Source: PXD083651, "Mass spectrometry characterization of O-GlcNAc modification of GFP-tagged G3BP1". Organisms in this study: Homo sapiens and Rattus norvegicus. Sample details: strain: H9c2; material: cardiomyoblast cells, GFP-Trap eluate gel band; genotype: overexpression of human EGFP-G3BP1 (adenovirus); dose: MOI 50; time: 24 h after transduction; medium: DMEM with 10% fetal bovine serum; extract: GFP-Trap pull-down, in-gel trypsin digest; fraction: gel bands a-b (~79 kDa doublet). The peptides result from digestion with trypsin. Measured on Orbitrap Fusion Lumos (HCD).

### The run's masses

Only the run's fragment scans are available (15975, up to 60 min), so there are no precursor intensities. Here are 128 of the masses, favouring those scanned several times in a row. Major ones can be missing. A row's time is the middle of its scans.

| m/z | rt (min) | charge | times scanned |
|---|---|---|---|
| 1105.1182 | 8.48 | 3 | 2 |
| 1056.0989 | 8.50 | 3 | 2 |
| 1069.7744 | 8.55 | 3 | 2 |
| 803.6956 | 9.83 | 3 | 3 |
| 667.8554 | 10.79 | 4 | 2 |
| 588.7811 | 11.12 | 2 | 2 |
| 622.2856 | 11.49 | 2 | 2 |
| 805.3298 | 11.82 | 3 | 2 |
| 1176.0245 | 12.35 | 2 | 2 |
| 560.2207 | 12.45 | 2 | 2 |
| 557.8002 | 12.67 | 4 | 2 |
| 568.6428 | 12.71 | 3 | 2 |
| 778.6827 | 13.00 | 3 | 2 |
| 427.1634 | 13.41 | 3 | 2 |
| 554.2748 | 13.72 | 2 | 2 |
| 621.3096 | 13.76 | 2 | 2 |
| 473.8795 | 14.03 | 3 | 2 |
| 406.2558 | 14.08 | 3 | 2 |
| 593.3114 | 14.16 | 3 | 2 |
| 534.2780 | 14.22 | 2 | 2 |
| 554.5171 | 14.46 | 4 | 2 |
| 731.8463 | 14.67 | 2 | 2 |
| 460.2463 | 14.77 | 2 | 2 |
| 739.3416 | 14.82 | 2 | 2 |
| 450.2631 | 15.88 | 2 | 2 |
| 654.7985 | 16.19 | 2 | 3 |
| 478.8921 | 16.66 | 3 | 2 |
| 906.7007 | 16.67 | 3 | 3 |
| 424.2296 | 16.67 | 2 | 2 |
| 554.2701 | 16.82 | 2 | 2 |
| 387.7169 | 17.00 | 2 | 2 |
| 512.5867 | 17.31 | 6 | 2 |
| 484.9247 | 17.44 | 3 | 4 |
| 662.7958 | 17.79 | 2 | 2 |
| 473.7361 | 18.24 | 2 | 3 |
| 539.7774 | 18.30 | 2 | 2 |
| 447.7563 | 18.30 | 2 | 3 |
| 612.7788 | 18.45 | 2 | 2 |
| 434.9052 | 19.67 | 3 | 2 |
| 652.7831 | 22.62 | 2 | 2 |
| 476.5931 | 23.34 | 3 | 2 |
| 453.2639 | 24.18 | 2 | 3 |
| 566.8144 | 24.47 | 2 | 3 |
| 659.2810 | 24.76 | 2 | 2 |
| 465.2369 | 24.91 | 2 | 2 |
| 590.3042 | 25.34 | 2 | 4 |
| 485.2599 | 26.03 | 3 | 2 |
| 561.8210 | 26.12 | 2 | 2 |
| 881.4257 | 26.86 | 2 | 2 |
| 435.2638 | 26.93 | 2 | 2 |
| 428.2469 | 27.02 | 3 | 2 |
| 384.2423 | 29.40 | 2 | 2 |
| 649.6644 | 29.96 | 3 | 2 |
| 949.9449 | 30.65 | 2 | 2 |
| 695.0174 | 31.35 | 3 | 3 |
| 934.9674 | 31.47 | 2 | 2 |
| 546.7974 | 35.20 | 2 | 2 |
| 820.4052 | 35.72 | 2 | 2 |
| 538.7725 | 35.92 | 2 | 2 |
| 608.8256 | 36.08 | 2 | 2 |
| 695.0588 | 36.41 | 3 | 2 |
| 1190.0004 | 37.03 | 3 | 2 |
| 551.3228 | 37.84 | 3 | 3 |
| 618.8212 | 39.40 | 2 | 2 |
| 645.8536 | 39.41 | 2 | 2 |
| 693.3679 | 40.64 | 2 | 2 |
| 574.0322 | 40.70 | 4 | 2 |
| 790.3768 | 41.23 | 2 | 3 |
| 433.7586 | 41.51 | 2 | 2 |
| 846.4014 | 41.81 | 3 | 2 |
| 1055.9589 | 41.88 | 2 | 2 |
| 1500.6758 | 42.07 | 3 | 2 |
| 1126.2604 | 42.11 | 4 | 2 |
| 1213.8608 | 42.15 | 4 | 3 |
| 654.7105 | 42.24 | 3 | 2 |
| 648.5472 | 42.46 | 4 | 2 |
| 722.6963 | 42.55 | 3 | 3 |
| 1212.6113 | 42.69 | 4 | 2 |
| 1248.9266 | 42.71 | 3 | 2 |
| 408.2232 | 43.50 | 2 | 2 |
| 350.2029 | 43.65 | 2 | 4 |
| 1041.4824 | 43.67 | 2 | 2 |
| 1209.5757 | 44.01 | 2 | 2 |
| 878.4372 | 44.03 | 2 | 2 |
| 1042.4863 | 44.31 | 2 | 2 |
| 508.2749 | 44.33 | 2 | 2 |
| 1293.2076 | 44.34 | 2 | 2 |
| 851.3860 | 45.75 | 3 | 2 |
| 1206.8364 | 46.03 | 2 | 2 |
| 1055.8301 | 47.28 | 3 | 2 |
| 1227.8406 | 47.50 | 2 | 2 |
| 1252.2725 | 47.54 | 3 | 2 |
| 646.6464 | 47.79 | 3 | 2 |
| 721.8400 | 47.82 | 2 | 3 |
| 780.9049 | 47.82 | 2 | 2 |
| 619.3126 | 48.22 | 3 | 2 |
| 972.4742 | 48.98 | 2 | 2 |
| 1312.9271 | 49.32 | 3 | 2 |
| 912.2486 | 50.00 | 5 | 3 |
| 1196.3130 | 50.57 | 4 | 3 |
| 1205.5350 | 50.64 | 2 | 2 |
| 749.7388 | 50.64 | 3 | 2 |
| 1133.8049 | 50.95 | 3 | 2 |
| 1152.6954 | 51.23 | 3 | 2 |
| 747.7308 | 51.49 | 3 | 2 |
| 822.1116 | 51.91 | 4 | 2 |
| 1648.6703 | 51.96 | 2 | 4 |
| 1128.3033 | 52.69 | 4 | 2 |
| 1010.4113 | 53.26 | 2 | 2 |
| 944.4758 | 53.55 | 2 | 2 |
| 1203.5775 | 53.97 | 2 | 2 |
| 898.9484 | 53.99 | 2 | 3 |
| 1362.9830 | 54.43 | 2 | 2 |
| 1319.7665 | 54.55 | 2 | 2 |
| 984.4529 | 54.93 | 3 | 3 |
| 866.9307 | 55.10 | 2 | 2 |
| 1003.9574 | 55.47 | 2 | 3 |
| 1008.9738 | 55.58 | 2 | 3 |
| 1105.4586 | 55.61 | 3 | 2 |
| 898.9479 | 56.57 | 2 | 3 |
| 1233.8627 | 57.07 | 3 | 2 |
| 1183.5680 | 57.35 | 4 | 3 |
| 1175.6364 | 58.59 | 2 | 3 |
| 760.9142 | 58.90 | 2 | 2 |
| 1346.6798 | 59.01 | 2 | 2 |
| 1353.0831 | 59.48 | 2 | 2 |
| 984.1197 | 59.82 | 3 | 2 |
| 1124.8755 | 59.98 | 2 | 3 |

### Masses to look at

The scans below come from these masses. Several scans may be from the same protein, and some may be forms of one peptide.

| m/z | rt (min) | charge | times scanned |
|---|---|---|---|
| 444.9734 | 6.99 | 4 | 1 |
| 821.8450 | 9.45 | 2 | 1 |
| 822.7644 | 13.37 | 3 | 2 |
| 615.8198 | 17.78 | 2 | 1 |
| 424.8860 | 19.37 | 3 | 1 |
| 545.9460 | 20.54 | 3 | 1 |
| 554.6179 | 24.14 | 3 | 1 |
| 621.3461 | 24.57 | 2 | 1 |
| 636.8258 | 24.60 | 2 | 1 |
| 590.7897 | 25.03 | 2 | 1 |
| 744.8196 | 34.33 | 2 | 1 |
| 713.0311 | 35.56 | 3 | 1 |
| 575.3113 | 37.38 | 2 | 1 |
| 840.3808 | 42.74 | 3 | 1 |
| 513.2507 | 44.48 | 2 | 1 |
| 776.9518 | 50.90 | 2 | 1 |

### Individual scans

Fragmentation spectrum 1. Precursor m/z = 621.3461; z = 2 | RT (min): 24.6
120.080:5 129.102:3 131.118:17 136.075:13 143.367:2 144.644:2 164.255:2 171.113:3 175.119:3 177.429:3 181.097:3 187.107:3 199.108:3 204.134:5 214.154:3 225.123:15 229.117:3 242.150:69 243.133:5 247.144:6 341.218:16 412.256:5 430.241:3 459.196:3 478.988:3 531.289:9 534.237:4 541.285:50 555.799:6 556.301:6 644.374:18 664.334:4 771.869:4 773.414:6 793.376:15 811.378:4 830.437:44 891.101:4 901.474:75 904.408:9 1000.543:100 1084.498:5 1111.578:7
Suggested sequence: LQVAGEITTGPR
How sure: 0.99
Protein: Electrogenic aspartate/glutamate antiporter SLC25A13, mitochondrial (SLC25A13, Q9UJS0, Homo sapiens) (or a close relative)
Explained peaks:
120.080 5 none
129.102 3 none
131.118 17 none
136.075 13 none
143.367 2 none
144.644 2 none
164.255 2 none
171.113 3 int(VA)
175.119 3 y1
177.429 3 none
181.097 3 none
187.107 3 none
199.108 3 none
204.134 5 none
214.154 3 a2
225.123 15 b2-NH3
229.117 3 none
242.150 69 b2
243.133 5 int(EI)
247.144 6 none
341.218 16 b3
412.256 5 b4
430.241 3 y4
459.196 3 none
478.988 3 none
531.289 9 y5
534.237 4 none
541.285 50 none
555.799 6 y11-H2O^2
556.301 6 y11-H2O^2 iso1
644.374 18 y6
664.334 4 none
771.869 4 none
773.414 6 y7
793.376 15 none
811.378 4 none
830.437 44 y8
891.101 4 none
901.474 75 y9
904.408 9 none
1000.543 100 y10
1084.498 5 none
1111.578 7 y11-NH3

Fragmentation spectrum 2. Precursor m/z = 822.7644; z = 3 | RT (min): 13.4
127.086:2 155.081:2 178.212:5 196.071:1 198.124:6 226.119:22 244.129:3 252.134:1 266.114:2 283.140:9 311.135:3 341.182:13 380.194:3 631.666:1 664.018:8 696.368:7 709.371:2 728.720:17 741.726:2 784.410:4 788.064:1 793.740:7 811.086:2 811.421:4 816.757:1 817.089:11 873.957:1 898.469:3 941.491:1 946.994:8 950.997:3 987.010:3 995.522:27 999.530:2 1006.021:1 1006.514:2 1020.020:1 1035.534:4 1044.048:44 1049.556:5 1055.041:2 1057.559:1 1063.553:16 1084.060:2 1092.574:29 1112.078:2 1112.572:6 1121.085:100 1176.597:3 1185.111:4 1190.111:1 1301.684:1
Suggested sequence: PQGPPPPPQGGRPPRPAQGQQPPQ
How sure: 0.90
Explained peaks:
127.086 2 int(GP-CO)
155.081 2 int(GP)
178.212 5 none
196.071 1 none
198.124 6 a2
226.119 22 b2
244.129 3 y2
252.134 1 int(GPP)
266.114 2 b3-NH3
283.140 9 b3
311.135 3 none
341.182 13 y3
380.194 3 b4
631.666 1 none
664.018 8 none
696.368 7 none
709.371 2 none
728.720 17 y21^3
741.726 2 none
784.410 4 none
788.064 1 none
793.740 7 none
811.086 2 none
811.421 4 none
816.757 1 p-H2O^3
817.089 11 p-NH3^3
873.957 1 none
898.469 3 y17^2
941.491 1 none
946.994 8 y18^2
950.997 3 none
987.010 3 y19-NH3^2
995.522 27 y19^2
999.530 2 b20^2
1006.021 1 none
1006.514 2 none
1020.020 1 none
1035.534 4 y20-NH3^2
1044.048 44 y20^2
1049.556 5 none
1055.041 2 b21-NH3^2
1057.559 1 none
1063.553 16 b21^2
1084.060 2 y21-NH3^2
1092.574 29 y21^2
1112.078 2 b22^2
1112.572 6 y22-NH3^2
1121.085 100 y22^2
1176.597 3 y23-NH3^2
1185.111 4 y23^2
1190.111 1 none
1301.684 1 none

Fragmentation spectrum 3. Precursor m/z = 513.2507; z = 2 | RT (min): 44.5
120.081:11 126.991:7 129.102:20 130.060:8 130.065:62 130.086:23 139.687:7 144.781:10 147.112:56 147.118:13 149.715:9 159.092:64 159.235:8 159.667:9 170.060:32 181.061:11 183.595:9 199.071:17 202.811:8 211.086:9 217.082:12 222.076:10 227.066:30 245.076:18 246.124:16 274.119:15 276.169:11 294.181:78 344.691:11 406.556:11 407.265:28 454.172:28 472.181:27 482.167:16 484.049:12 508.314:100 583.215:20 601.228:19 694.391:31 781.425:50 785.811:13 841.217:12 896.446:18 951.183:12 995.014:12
Suggested sequence: EDSWTLFK
How sure: 0.99
Protein: Nuclear FMR1 interacting protein 2 (Nufip2, A0ABK0LC18, Rattus norvegicus)
Explained peaks:
120.081 11 immonium F
126.991 7 none
129.102 20 y1-H2O
130.060 8 none
130.065 62 none
130.086 23 y1-NH3
139.687 7 none
144.781 10 none
147.112 56 y1
147.118 13 none
149.715 9 none
159.092 64 immonium W
159.235 8 none
159.667 9 none
170.060 32 none
181.061 11 none
183.595 9 none
199.071 17 none
202.811 8 none
211.086 9 none
217.082 12 a2
222.076 10 none
227.066 30 b2-H2O
245.076 18 b2
246.124 16 int(SW-CO)
274.119 15 int(SW)
276.169 11 y2-H2O
294.181 78 y2
344.691 11 none
406.556 11 none
407.265 28 y3
454.172 28 none
472.181 27 none
482.167 16 none
484.049 12 none
508.314 100 y4
583.215 20 none
601.228 19 b5-H2O
694.391 31 y5
781.425 50 y6
785.811 13 none
841.217 12 none
896.446 18 y7
951.183 12 none
995.014 12 none

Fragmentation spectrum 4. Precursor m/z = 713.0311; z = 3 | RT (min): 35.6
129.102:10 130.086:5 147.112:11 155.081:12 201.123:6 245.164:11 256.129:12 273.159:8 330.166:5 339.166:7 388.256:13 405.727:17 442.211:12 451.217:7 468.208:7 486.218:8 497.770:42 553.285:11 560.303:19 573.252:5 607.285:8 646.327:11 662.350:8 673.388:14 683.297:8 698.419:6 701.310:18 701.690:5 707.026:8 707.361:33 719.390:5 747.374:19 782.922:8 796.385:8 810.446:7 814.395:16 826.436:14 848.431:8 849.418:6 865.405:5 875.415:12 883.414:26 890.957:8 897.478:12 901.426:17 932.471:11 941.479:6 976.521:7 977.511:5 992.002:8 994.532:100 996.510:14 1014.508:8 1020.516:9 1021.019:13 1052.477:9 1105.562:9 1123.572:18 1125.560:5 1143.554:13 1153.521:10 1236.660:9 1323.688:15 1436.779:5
Suggested sequence: PGTTESGALSLEPSHIGDLQK
How sure: 0.99
Protein: Nuclear FMR1 interacting protein 2 (Nufip2, A0ABK0LC18, Rattus norvegicus)
Explained peaks:
129.102 10 y1-H2O
130.086 5 y1-NH3
147.112 11 y1
155.081 12 b2
201.123 6 int(LS)
245.164 11 none
256.129 12 b3
273.159 8 none
330.166 5 int(SLE)
339.166 7 b4-H2O
388.256 13 y3
405.727 17 y7^2
442.211 12 none
451.217 7 none
468.208 7 b5-H2O
486.218 8 b5
497.770 42 y9^2
553.285 11 y10-H2O^2
560.303 19 y5
573.252 5 b6
607.285 8 int(PSHIGD)
646.327 11 none
662.350 8 y12^2
673.388 14 y6
683.297 8 b8-H2O
698.419 6 none
701.310 18 b8
701.690 5 none
707.026 8 p-H2O^3
707.361 33 p-NH3^3
719.390 5 none
747.374 19 none
782.922 8 y15^2
796.385 8 b9-H2O
810.446 7 y7
814.395 16 b9
826.436 14 y16^2
848.431 8 none
849.418 6 none
865.405 5 none
875.415 12 b18^2
883.414 26 b10-H2O
890.957 8 y17^2
897.478 12 y8
901.426 17 b10
932.471 11 y18-H2O^2
941.479 6 y18^2
976.521 7 y9-H2O
977.511 5 y9-NH3
992.002 8 y19^2
994.532 100 y9
996.510 14 none
1014.508 8 b11
1020.516 9 y20^2
1021.019 13 y20^2 iso1
1052.477 9 none
1105.562 9 y10-H2O
1123.572 18 y10
1125.560 5 none
1143.554 13 b12
1153.521 10 none
1236.660 9 y11
1323.688 15 y12
1436.779 5 y13

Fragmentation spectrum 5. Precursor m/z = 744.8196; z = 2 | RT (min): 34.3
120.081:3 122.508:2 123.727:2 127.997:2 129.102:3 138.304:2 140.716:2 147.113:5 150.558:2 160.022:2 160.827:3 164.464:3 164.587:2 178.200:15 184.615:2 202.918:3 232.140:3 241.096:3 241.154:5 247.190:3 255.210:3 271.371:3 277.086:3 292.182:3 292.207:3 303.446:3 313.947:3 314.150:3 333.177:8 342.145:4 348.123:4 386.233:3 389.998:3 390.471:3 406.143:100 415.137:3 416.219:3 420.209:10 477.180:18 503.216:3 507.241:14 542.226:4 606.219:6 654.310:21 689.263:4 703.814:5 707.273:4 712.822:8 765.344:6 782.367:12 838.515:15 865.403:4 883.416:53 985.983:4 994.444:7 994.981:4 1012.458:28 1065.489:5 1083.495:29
Suggested sequence: (pyro)-QFM(ox)AETQFSSGEK
How sure: 0.99
Protein: Caprin-1 (Caprin1, Q5M9G3, Rattus norvegicus)
Explained peaks:
120.081 3 immonium F
122.508 2 none
123.727 2 none
127.997 2 none
129.102 3 y1-H2O
138.304 2 none
140.716 2 none
147.113 5 y1
150.558 2 none
160.022 2 none
160.827 3 none
164.464 3 none
164.587 2 none
178.200 15 none
184.615 2 none
202.918 3 none
232.140 3 none
241.096 3 b2-H2O
241.154 5 none
247.190 3 none
255.210 3 none
271.371 3 none
277.086 3 none
292.182 3 none
292.207 3 none
303.446 3 none
313.947 3 none
314.150 3 none
333.177 8 y3
342.145 4 b3-CH4SO
348.123 4 int(M(ox)AE)
386.233 3 none
389.998 3 none
390.471 3 none
406.143 100 b3
415.137 3 none
416.219 3 none
420.209 10 y4
477.180 18 b4
503.216 3 none
507.241 14 y5
542.226 4 b5-CH4SO
606.219 6 b5
654.310 21 y6
689.263 4 b6-H2O
703.814 5 none
707.273 4 b6
712.822 8 p-CH4SO^2
765.344 6 y7-NH3
782.367 12 y7
838.515 15 none
865.403 4 y8-H2O
883.416 53 y8
985.983 4 none
994.444 7 y9-H2O
994.981 4 none
1012.458 28 y9
1065.489 5 y10-H2O
1083.495 29 y10

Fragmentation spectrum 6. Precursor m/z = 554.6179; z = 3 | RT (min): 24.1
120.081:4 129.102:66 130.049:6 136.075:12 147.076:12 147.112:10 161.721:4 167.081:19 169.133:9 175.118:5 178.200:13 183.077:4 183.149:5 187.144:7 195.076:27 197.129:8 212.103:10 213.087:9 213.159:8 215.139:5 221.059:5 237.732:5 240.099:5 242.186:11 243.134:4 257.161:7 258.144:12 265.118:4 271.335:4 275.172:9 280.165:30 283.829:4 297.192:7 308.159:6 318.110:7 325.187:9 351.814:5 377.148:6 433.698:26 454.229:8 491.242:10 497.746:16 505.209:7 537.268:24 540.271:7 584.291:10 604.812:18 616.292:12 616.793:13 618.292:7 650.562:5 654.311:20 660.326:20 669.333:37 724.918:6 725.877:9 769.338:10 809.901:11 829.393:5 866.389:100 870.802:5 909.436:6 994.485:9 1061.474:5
Suggested sequence: (+26)-QGLETLKPDYSEQK
How sure: 0.80
Lower-ranked matches: other (prob. 0.20)
Protein: Nuclear FMR1 interacting protein 2 (Nufip2, A0ABK0LC18, Rattus norvegicus), if the peptide is right
Explained peaks:
120.081 4 none
129.102 66 y1-H2O
130.049 6 none
136.075 12 immonium Y
147.076 12 none
147.112 10 y1
161.721 4 none
167.081 19 none
169.133 9 none
175.118 5 none
178.200 13 none
183.077 4 none
183.149 5 none
187.144 7 int(TL-CO)
195.076 27 b2-NH3
197.129 8 int(TL-H2O)
212.103 10 b2
213.087 9 int(PD)
213.159 8 none
215.139 5 int(TL)
221.059 5 none
237.732 5 none
240.099 5 none
242.186 11 int(LK)
243.134 4 int(LE)
257.161 7 y2-H2O
258.144 12 y2-NH3
265.118 4 none
271.335 4 none
275.172 9 y2
280.165 30 none
283.829 4 none
297.192 7 a3
308.159 6 b3-NH3
318.110 7 none
325.187 9 b3
351.814 5 none
377.148 6 none
433.698 26 y7^2
454.229 8 b4
491.242 10 y4
497.746 16 y8^2
505.209 7 none
537.268 24 b5-H2O
540.271 7 none
584.291 10 none
604.812 18 y10^2
616.292 12 none
616.793 13 none
618.292 7 none
650.562 5 none
654.311 20 y5
660.326 20 y11-H2O^2
669.333 37 y11^2
724.918 6 none
725.877 9 y12^2
769.338 10 y6
809.901 11 none
829.393 5 none
866.389 100 y7
870.802 5 none
909.436 6 none
994.485 9 y8
1061.474 5 none

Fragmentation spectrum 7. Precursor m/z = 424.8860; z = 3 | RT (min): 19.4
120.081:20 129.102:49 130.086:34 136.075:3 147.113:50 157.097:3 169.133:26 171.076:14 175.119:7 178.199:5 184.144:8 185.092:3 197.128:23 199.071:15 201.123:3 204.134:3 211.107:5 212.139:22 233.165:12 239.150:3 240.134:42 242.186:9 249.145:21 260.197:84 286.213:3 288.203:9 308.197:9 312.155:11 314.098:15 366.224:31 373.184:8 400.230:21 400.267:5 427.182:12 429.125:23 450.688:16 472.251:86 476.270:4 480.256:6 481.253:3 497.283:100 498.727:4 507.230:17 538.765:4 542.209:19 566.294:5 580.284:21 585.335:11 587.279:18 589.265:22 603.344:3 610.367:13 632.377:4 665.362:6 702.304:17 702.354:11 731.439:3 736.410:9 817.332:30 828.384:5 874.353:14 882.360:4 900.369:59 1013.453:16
Suggested sequence: (+26)-LGDDDVRTDLK
How sure: 0.80
Lower-ranked matches: other (prob. 0.20)
Protein: Caprin-1 (Caprin1, Q5M9G3, Rattus norvegicus), if the peptide is right
Explained peaks:
120.081 20 none
129.102 49 y1-H2O
130.086 34 y1-NH3
136.075 3 none
147.113 50 y1
157.097 3 none
169.133 26 a2
171.076 14 none
175.119 7 none
178.199 5 none
184.144 8 none
185.092 3 none
197.128 23 b2
199.071 15 none
201.123 3 none
204.134 3 none
211.107 5 none
212.139 22 none
233.165 12 none
239.150 3 none
240.134 42 none
242.186 9 y2-H2O
249.145 21 none
260.197 84 y2
286.213 3 none
288.203 9 none
308.197 9 none
312.155 11 b3
314.098 15 none
366.224 31 y6^2
373.184 8 int(RTD)
400.230 21 none
400.267 5 none
427.182 12 b4
429.125 23 none
450.688 16 none
472.251 86 int(DVRT)
476.270 4 y4
480.256 6 none
481.253 3 y8^2
497.283 100 none
498.727 4 none
507.230 17 b9^2
538.765 4 y9^2
542.209 19 b5
566.294 5 none
580.284 21 none
585.335 11 none
587.279 18 none
589.265 22 none
603.344 3 none
610.367 13 none
632.377 4 y5
665.362 6 none
702.304 17 none
702.354 11 none
731.439 3 y6
736.410 9 none
817.332 30 none
828.384 5 none
874.353 14 none
882.360 4 none
900.369 59 none
1013.453 16 b9

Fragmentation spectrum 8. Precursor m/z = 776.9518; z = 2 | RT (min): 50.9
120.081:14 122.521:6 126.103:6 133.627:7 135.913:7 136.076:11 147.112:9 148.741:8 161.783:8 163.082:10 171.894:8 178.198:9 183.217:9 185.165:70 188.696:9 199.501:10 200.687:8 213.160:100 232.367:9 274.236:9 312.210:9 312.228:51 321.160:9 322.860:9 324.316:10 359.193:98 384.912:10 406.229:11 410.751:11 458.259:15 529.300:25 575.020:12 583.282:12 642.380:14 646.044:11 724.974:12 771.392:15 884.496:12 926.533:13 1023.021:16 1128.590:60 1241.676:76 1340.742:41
Suggested sequence: VLVLDSGNLIAVPDK
How sure: 0.99
Protein: Interleukin-37 (IL37, Q9NZH6, Homo sapiens)
Explained peaks:
120.081 14 none
122.521 6 none
126.103 6 none
133.627 7 none
135.913 7 none
136.076 11 none
147.112 9 y1
148.741 8 none
161.783 8 none
163.082 10 none
171.894 8 none
178.198 9 none
183.217 9 none
185.165 70 a2
188.696 9 none
199.501 10 none
200.687 8 none
213.160 100 b2
232.367 9 none
274.236 9 none
312.210 9 none
312.228 51 b3
321.160 9 none
322.860 9 none
324.316 10 none
359.193 98 y3
384.912 10 none
406.229 11 none
410.751 11 none
458.259 15 y4
529.300 25 y5
575.020 12 none
583.282 12 none
642.380 14 y6
646.044 11 none
724.974 12 none
771.392 15 none
884.496 12 none
926.533 13 y9
1023.021 16 none
1128.590 60 y11
1241.676 76 y12
1340.742 41 y13

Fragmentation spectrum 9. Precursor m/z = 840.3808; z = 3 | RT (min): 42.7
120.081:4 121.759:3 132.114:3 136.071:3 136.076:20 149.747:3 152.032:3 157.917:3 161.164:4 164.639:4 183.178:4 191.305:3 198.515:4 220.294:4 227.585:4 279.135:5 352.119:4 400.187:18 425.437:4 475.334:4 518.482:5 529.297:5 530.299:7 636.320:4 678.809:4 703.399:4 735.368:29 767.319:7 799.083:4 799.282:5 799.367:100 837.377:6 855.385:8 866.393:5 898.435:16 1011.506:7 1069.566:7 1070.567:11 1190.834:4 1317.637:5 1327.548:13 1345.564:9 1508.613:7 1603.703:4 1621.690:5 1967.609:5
Suggested sequence: SYGGYEVVGGSSDSYLVPGM(ox)TYSK
How sure: 0.60
Lower-ranked matches: other (prob. 0.40)
Protein: Corneodesmosin (CDSN, Q15517, Homo sapiens), a common contaminant, if the peptide is right
Explained peaks:
120.081 4 none
121.759 3 none
132.114 3 none
136.071 3 none
136.076 20 immonium Y
149.747 3 none
152.032 3 none
157.917 3 none
161.164 4 none
164.639 4 none
183.178 4 none
191.305 3 none
198.515 4 none
220.294 4 none
227.585 4 none
279.135 5 none
352.119 4 none
400.187 18 y7^2
425.437 4 none
475.334 4 none
518.482 5 none
529.297 5 none
530.299 7 none
636.320 4 none
678.809 4 none
703.399 4 none
735.368 29 y7-CH4SO
767.319 7 none
799.083 4 none
799.282 5 none
799.367 100 y7
837.377 6 b8-H2O
855.385 8 b8
866.393 5 none
898.435 16 y8
1011.506 7 y9
1069.566 7 none
1070.567 11 none
1190.834 4 none
1317.637 5 none
1327.548 13 b14-H2O
1345.564 9 b14
1508.613 7 b15
1603.703 4 b16-H2O
1621.690 5 b16
1967.609 5 none

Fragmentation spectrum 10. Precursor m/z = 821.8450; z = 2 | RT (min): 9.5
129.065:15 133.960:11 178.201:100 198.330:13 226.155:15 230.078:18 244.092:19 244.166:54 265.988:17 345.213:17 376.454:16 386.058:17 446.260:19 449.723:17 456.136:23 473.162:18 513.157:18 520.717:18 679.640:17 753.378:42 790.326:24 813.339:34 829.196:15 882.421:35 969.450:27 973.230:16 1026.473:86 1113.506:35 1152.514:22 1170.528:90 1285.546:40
Suggested sequence: GADNDGSGSESGYTTPK
How sure: 0.99
Protein: Nuclear FMR1 interacting protein 2 (Nufip2, A0ABK0LC18, Rattus norvegicus)
Explained peaks:
129.065 15 b2
133.960 11 none
178.201 100 none
198.330 13 none
226.155 15 y2-H2O
230.078 18 int(DN)
244.092 19 b3
244.166 54 y2
265.988 17 none
345.213 17 y3
376.454 16 none
386.058 17 none
446.260 19 y4
449.723 17 none
456.136 23 b5-NH3
473.162 18 b5
513.157 18 b6-NH3
520.717 18 none
679.640 17 none
753.378 42 y7
790.326 24 none
813.339 34 p-NH3^2
829.196 15 none
882.421 35 y8
969.450 27 y9
973.230 16 none
1026.473 86 y10
1113.506 35 y11
1152.514 22 y12-H2O
1170.528 90 y12
1285.546 40 y13

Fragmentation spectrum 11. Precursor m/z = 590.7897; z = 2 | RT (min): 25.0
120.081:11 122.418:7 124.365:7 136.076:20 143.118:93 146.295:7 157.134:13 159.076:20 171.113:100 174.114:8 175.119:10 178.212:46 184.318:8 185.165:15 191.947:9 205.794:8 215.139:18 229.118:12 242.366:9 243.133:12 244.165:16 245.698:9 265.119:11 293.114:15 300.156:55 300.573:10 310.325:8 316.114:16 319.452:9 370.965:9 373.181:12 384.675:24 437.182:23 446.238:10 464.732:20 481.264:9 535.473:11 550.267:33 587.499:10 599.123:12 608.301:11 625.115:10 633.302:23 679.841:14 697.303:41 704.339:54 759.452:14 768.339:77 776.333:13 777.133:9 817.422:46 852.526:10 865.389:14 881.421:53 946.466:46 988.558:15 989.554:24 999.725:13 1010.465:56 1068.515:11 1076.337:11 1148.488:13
Suggested sequence: AVELAM(ox)IM(ox)DR
How sure: 0.99
Protein: Cytoplasmic polyadenylation element-binding protein 2 (CPEB2, Q7Z5Q1, Homo sapiens) (or a close relative)
Explained peaks:
120.081 11 none
122.418 7 none
124.365 7 none
136.076 20 none
143.118 93 a2
146.295 7 none
157.134 13 none
159.076 20 none
171.113 100 b2
174.114 8 none
175.119 10 y1
178.212 46 none
184.318 8 none
185.165 15 none
191.947 9 none
205.794 8 none
215.139 18 int(EL-CO)
229.118 12 int(VE)
242.366 9 none
243.133 12 int(EL)
244.165 16 none
245.698 9 none
265.119 11 none
293.114 15 none
300.156 55 b3
300.573 10 none
310.325 8 none
316.114 16 none
319.452 9 none
370.965 9 none
373.181 12 y3-CH4SO
384.675 24 y6^2
437.182 23 y3
446.238 10 none
464.732 20 none
481.264 9 none
535.473 11 none
550.267 33 y4
587.499 10 none
599.123 12 none
608.301 11 none
625.115 10 none
633.302 23 y5-CH4SO
679.841 14 none
697.303 41 y5
704.339 54 y6-CH4SO
759.452 14 none
768.339 77 y6
776.333 13 none
777.133 9 none
817.422 46 y7-CH4SO
852.526 10 none
865.389 14 none
881.421 53 y7
946.466 46 y8-CH4SO
988.558 15 none
989.554 24 none
999.725 13 none
1010.465 56 y8
1068.515 11 none
1076.337 11 none
1148.488 13 none

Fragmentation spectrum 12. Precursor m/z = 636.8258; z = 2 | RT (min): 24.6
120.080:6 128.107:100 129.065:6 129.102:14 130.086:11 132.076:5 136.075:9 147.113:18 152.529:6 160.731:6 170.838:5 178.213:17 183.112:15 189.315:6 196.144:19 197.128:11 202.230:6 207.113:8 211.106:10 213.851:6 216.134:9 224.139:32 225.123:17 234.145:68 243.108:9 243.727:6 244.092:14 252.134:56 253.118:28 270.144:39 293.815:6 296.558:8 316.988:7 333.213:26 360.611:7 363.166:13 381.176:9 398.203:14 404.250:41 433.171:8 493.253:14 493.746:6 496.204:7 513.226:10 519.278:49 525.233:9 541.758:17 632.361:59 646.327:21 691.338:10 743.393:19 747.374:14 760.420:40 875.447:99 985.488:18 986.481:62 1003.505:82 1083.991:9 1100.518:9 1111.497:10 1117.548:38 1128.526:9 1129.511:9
Suggested sequence: no confident match

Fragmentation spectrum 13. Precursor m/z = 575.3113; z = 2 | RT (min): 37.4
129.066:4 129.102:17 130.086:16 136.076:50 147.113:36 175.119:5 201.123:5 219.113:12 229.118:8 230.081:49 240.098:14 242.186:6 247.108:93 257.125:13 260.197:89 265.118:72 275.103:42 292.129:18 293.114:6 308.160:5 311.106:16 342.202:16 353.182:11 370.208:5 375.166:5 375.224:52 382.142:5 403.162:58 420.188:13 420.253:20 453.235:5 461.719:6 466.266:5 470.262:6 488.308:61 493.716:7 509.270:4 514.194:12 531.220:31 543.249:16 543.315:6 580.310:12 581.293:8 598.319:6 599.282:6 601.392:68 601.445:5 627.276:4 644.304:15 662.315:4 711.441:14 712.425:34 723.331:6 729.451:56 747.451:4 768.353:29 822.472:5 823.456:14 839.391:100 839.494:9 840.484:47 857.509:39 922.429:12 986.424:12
Suggested sequence: EYQQIVELK
How sure: 0.65
Lower-ranked matches: YEQQIVELK (prob. 0.10); other (prob. 0.25)
These differ by one swap of neighbours.
Explained peaks for the leading candidate:
129.066 4 none
129.102 17 y1-H2O
130.086 16 y1-NH3
136.076 50 immonium Y
147.113 36 y1
175.119 5 none
201.123 5 int(VE-CO)
219.113 12 none
229.118 8 int(VE)
230.081 49 none
240.098 14 none
242.186 6 y2-H2O
247.108 93 none
257.125 13 int(QQ)
260.197 89 y2
265.118 72 a2
275.103 42 b2-H2O
292.129 18 int(YQ)
293.114 6 b2
308.160 5 none
311.106 16 none
342.202 16 int(IVE)
353.182 11 none
370.208 5 int(QQI)
375.166 5 none
375.224 52 none
382.142 5 none
403.162 58 b3-H2O
420.188 13 int(YQQ)
420.253 20 y7-H2O^2
453.235 5 none
461.719 6 none
466.266 5 none
470.262 6 int(QIVE)
488.308 61 y4
493.716 7 none
509.270 4 none
514.194 12 none
531.220 31 b4-H2O
543.249 16 none
543.315 6 none
580.310 12 none
581.293 8 none
598.319 6 none
599.282 6 none
601.392 68 y5
601.445 5 none
627.276 4 none
644.304 15 b5-H2O
662.315 4 b5
711.441 14 y6-H2O
712.425 34 y6-NH3
723.331 6 none
729.451 56 y6
747.451 4 none
768.353 29 none
822.472 5 none
823.456 14 none
839.391 100 none
839.494 9 y7-H2O
840.484 47 y7-NH3
857.509 39 y7
922.429 12 none
986.424 12 none

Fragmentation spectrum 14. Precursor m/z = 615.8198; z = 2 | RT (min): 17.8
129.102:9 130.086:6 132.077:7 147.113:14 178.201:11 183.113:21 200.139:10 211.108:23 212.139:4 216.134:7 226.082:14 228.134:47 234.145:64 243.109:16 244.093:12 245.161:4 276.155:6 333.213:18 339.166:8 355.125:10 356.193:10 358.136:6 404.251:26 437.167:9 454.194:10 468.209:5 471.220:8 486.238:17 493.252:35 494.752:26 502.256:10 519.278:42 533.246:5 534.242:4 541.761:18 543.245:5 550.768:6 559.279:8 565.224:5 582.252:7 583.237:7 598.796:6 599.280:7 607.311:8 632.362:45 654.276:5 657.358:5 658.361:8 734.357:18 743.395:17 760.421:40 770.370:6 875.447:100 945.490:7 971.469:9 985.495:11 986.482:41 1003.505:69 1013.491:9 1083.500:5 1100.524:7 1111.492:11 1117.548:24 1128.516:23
Suggested sequence: LNQDQLDAVSK
How sure: 0.99
Protein: Caprin-1 (Caprin1, Q5M9G3, Rattus norvegicus)
Explained peaks:
129.102 9 y1-H2O
130.086 6 y1-NH3
132.077 7 none
147.113 14 y1
178.201 11 none
183.113 21 none
200.139 10 a2
211.108 23 b2-NH3
212.139 4 none
216.134 7 y2-H2O
226.082 14 none
228.134 47 b2
234.145 64 y2
243.109 16 int(NQ)
244.093 12 int(QD)
245.161 4 none
276.155 6 none
333.213 18 y3
339.166 8 b3-NH3
355.125 10 none
356.193 10 b3
358.136 6 int(NQD)
404.251 26 y4
437.167 9 none
454.194 10 b4-NH3
468.209 5 none
471.220 8 b4
486.238 17 none
493.252 35 y9-H2O^2
494.752 26 none
502.256 10 y9^2
519.278 42 y5
533.246 5 none
534.242 4 none
541.761 18 none
543.245 5 none
550.768 6 y10-NH3^2
559.279 8 y10^2
565.224 5 none
582.252 7 b5-NH3
583.237 7 none
598.796 6 none
599.280 7 b5
607.311 8 p-NH3^2
632.362 45 y6
654.276 5 none
657.358 5 none
658.361 8 none
734.357 18 none
743.395 17 y7-NH3
760.421 40 y7
770.370 6 none
875.447 100 y8
945.490 7 none
971.469 9 none
985.495 11 y9-H2O
986.482 41 y9-NH3
1003.505 69 y9
1013.491 9 none
1083.500 5 none
1100.524 7 y10-NH3
1111.492 11 none
1117.548 24 y10
1128.516 23 none

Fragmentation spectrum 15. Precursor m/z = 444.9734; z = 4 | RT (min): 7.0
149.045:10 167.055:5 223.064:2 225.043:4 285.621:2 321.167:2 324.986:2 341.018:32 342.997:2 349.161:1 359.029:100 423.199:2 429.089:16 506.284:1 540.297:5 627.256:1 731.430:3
Suggested sequence: PGGGPGM(ox)GAPGGHPKPPHR
How sure: 0.85
Lower-ranked matches: other (prob. 0.15)
Protein: Splicing factor proline and glutamine rich (Sfpq, A0ABZ3NND6, Rattus norvegicus)
Explained peaks:
149.045 10 none
167.055 5 none
223.064 2 none
225.043 4 none
285.621 2 none
321.167 2 none
324.986 2 none
341.018 32 none
342.997 2 none
349.161 1 none
359.029 100 none
423.199 2 b6
429.089 16 none
506.284 1 y4
540.297 5 y10^2
627.256 1 b8
731.430 3 y6

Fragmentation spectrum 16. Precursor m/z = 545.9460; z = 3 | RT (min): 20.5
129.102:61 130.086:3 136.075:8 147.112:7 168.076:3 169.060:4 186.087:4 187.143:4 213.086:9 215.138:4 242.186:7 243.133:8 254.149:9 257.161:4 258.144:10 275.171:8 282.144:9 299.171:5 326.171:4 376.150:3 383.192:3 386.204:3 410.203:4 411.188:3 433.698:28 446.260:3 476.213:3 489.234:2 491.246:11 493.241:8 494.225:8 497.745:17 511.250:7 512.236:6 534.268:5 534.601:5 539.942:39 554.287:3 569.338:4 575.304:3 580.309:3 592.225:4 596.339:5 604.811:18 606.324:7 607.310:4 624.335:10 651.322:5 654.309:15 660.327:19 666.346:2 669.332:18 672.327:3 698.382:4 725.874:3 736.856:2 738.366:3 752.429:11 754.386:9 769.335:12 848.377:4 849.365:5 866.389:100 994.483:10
Suggested sequence: QGLETLKPDYSEQK
How sure: 0.99
Protein: Nuclear FMR1 interacting protein 2 (Nufip2, A0ABK0LC18, Rattus norvegicus)
Explained peaks:
129.102 61 y1-H2O
130.086 3 y1-NH3
136.075 8 immonium Y
147.112 7 y1
168.076 3 b2-H2O
169.060 4 b2-NH3
186.087 4 b2
187.143 4 int(TL-CO)
213.086 9 int(PD)
215.138 4 int(TL)
242.186 7 int(LK)
243.133 8 int(LE)
254.149 9 none
257.161 4 y2-H2O
258.144 10 y2-NH3
275.171 8 y2
282.144 9 b3-NH3
299.171 5 b3
326.171 4 none
376.150 3 int(PDY)
383.192 3 none
386.204 3 y3-H2O
410.203 4 b4-H2O
411.188 3 b4-NH3
433.698 28 y7^2
446.260 3 none
476.213 3 none
489.234 2 y8-NH3^2
491.246 11 y4
493.241 8 none
494.225 8 none
497.745 17 y8^2
511.250 7 b5-H2O
512.236 6 b5-NH3
534.268 5 none
534.601 5 none
539.942 39 p-H2O^3
554.287 3 y9^2
569.338 4 none
575.304 3 none
580.309 3 none
592.225 4 int(PDYSE)
596.339 5 none
604.811 18 y10^2
606.324 7 none
607.310 4 none
624.335 10 b6-H2O
651.322 5 none
654.309 15 y5
660.327 19 y11-H2O^2
666.346 2 none
669.332 18 y11^2
672.327 3 b12-H2O^2
698.382 4 none
725.874 3 y12^2
736.856 2 b13-NH3^2
738.366 3 none
752.429 11 b7-H2O
754.386 9 y13^2
769.335 12 y6
848.377 4 y7-H2O
849.365 5 y7-NH3
866.389 100 y7
994.483 10 y8
Probable second peptide in the scan: VRALEESNYELEGK, 3+, precursor 546.28. Ions: y4 446.260, b5 569.338, y5 575.304, b6 698.382, y6 738.366

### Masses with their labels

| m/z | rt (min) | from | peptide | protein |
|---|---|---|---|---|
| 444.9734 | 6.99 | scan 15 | PGGGPGM(ox)GAPGGHPKPPHR | Sfpq |
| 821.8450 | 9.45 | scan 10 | GADNDGSGSESGYTTPK | Nufip2 |
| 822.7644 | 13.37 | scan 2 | PQGPPPPPQGGRPPRPAQGQQPPQ | - |
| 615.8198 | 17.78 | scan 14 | LNQDQLDAVSK | Caprin1 |
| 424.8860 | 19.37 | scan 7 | (+26)-LGDDDVRTDLK (uncertain) | Caprin1, if the peptide is right |
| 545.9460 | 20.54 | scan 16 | QGLETLKPDYSEQK | Nufip2 |
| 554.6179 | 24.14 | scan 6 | (+26)-QGLETLKPDYSEQK (uncertain) | Nufip2, if the peptide is right |
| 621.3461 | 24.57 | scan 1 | LQVAGEITTGPR | SLC25A13 (or a close relative) |
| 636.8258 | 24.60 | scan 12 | not assigned | - |
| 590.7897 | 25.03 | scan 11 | AVELAM(ox)IM(ox)DR | CPEB2 (or a close relative) |
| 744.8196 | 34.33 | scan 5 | (pyro)-QFM(ox)AETQFSSGEK | Caprin1 |
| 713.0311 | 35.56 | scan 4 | PGTTESGALSLEPSHIGDLQK | Nufip2 |
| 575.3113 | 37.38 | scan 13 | EYQQIVELK (uncertain) | - |
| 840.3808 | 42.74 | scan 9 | SYGGYEVVGGSSDSYLVPGM(ox)TYSK (uncertain) | CDSN of Homo sapiens, a contaminant, if the peptide is right |
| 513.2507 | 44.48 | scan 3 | EDSWTLFK | Nufip2 |
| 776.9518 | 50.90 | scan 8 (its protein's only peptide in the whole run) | VLVLDSGNLIAVPDK | IL37 (rests on one peptide) |

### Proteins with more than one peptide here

- Scans 3, 4, 10 and 16: 4 peptides of Nuclear FMR1 interacting protein 2 (Nufip2, A0ABK0LC18, Rattus norvegicus). These scans cover residues 206-222, 255-268, 330-337 and 579-599 of its 691 residues. Scan 6 may belong here too.
- Scans 5 and 14: 2 peptides of Caprin-1 (Caprin1, Q5M9G3, Rattus norvegicus). These scans cover residues 86-96 and 296-308 of its 707 residues. Scan 7 may belong here too.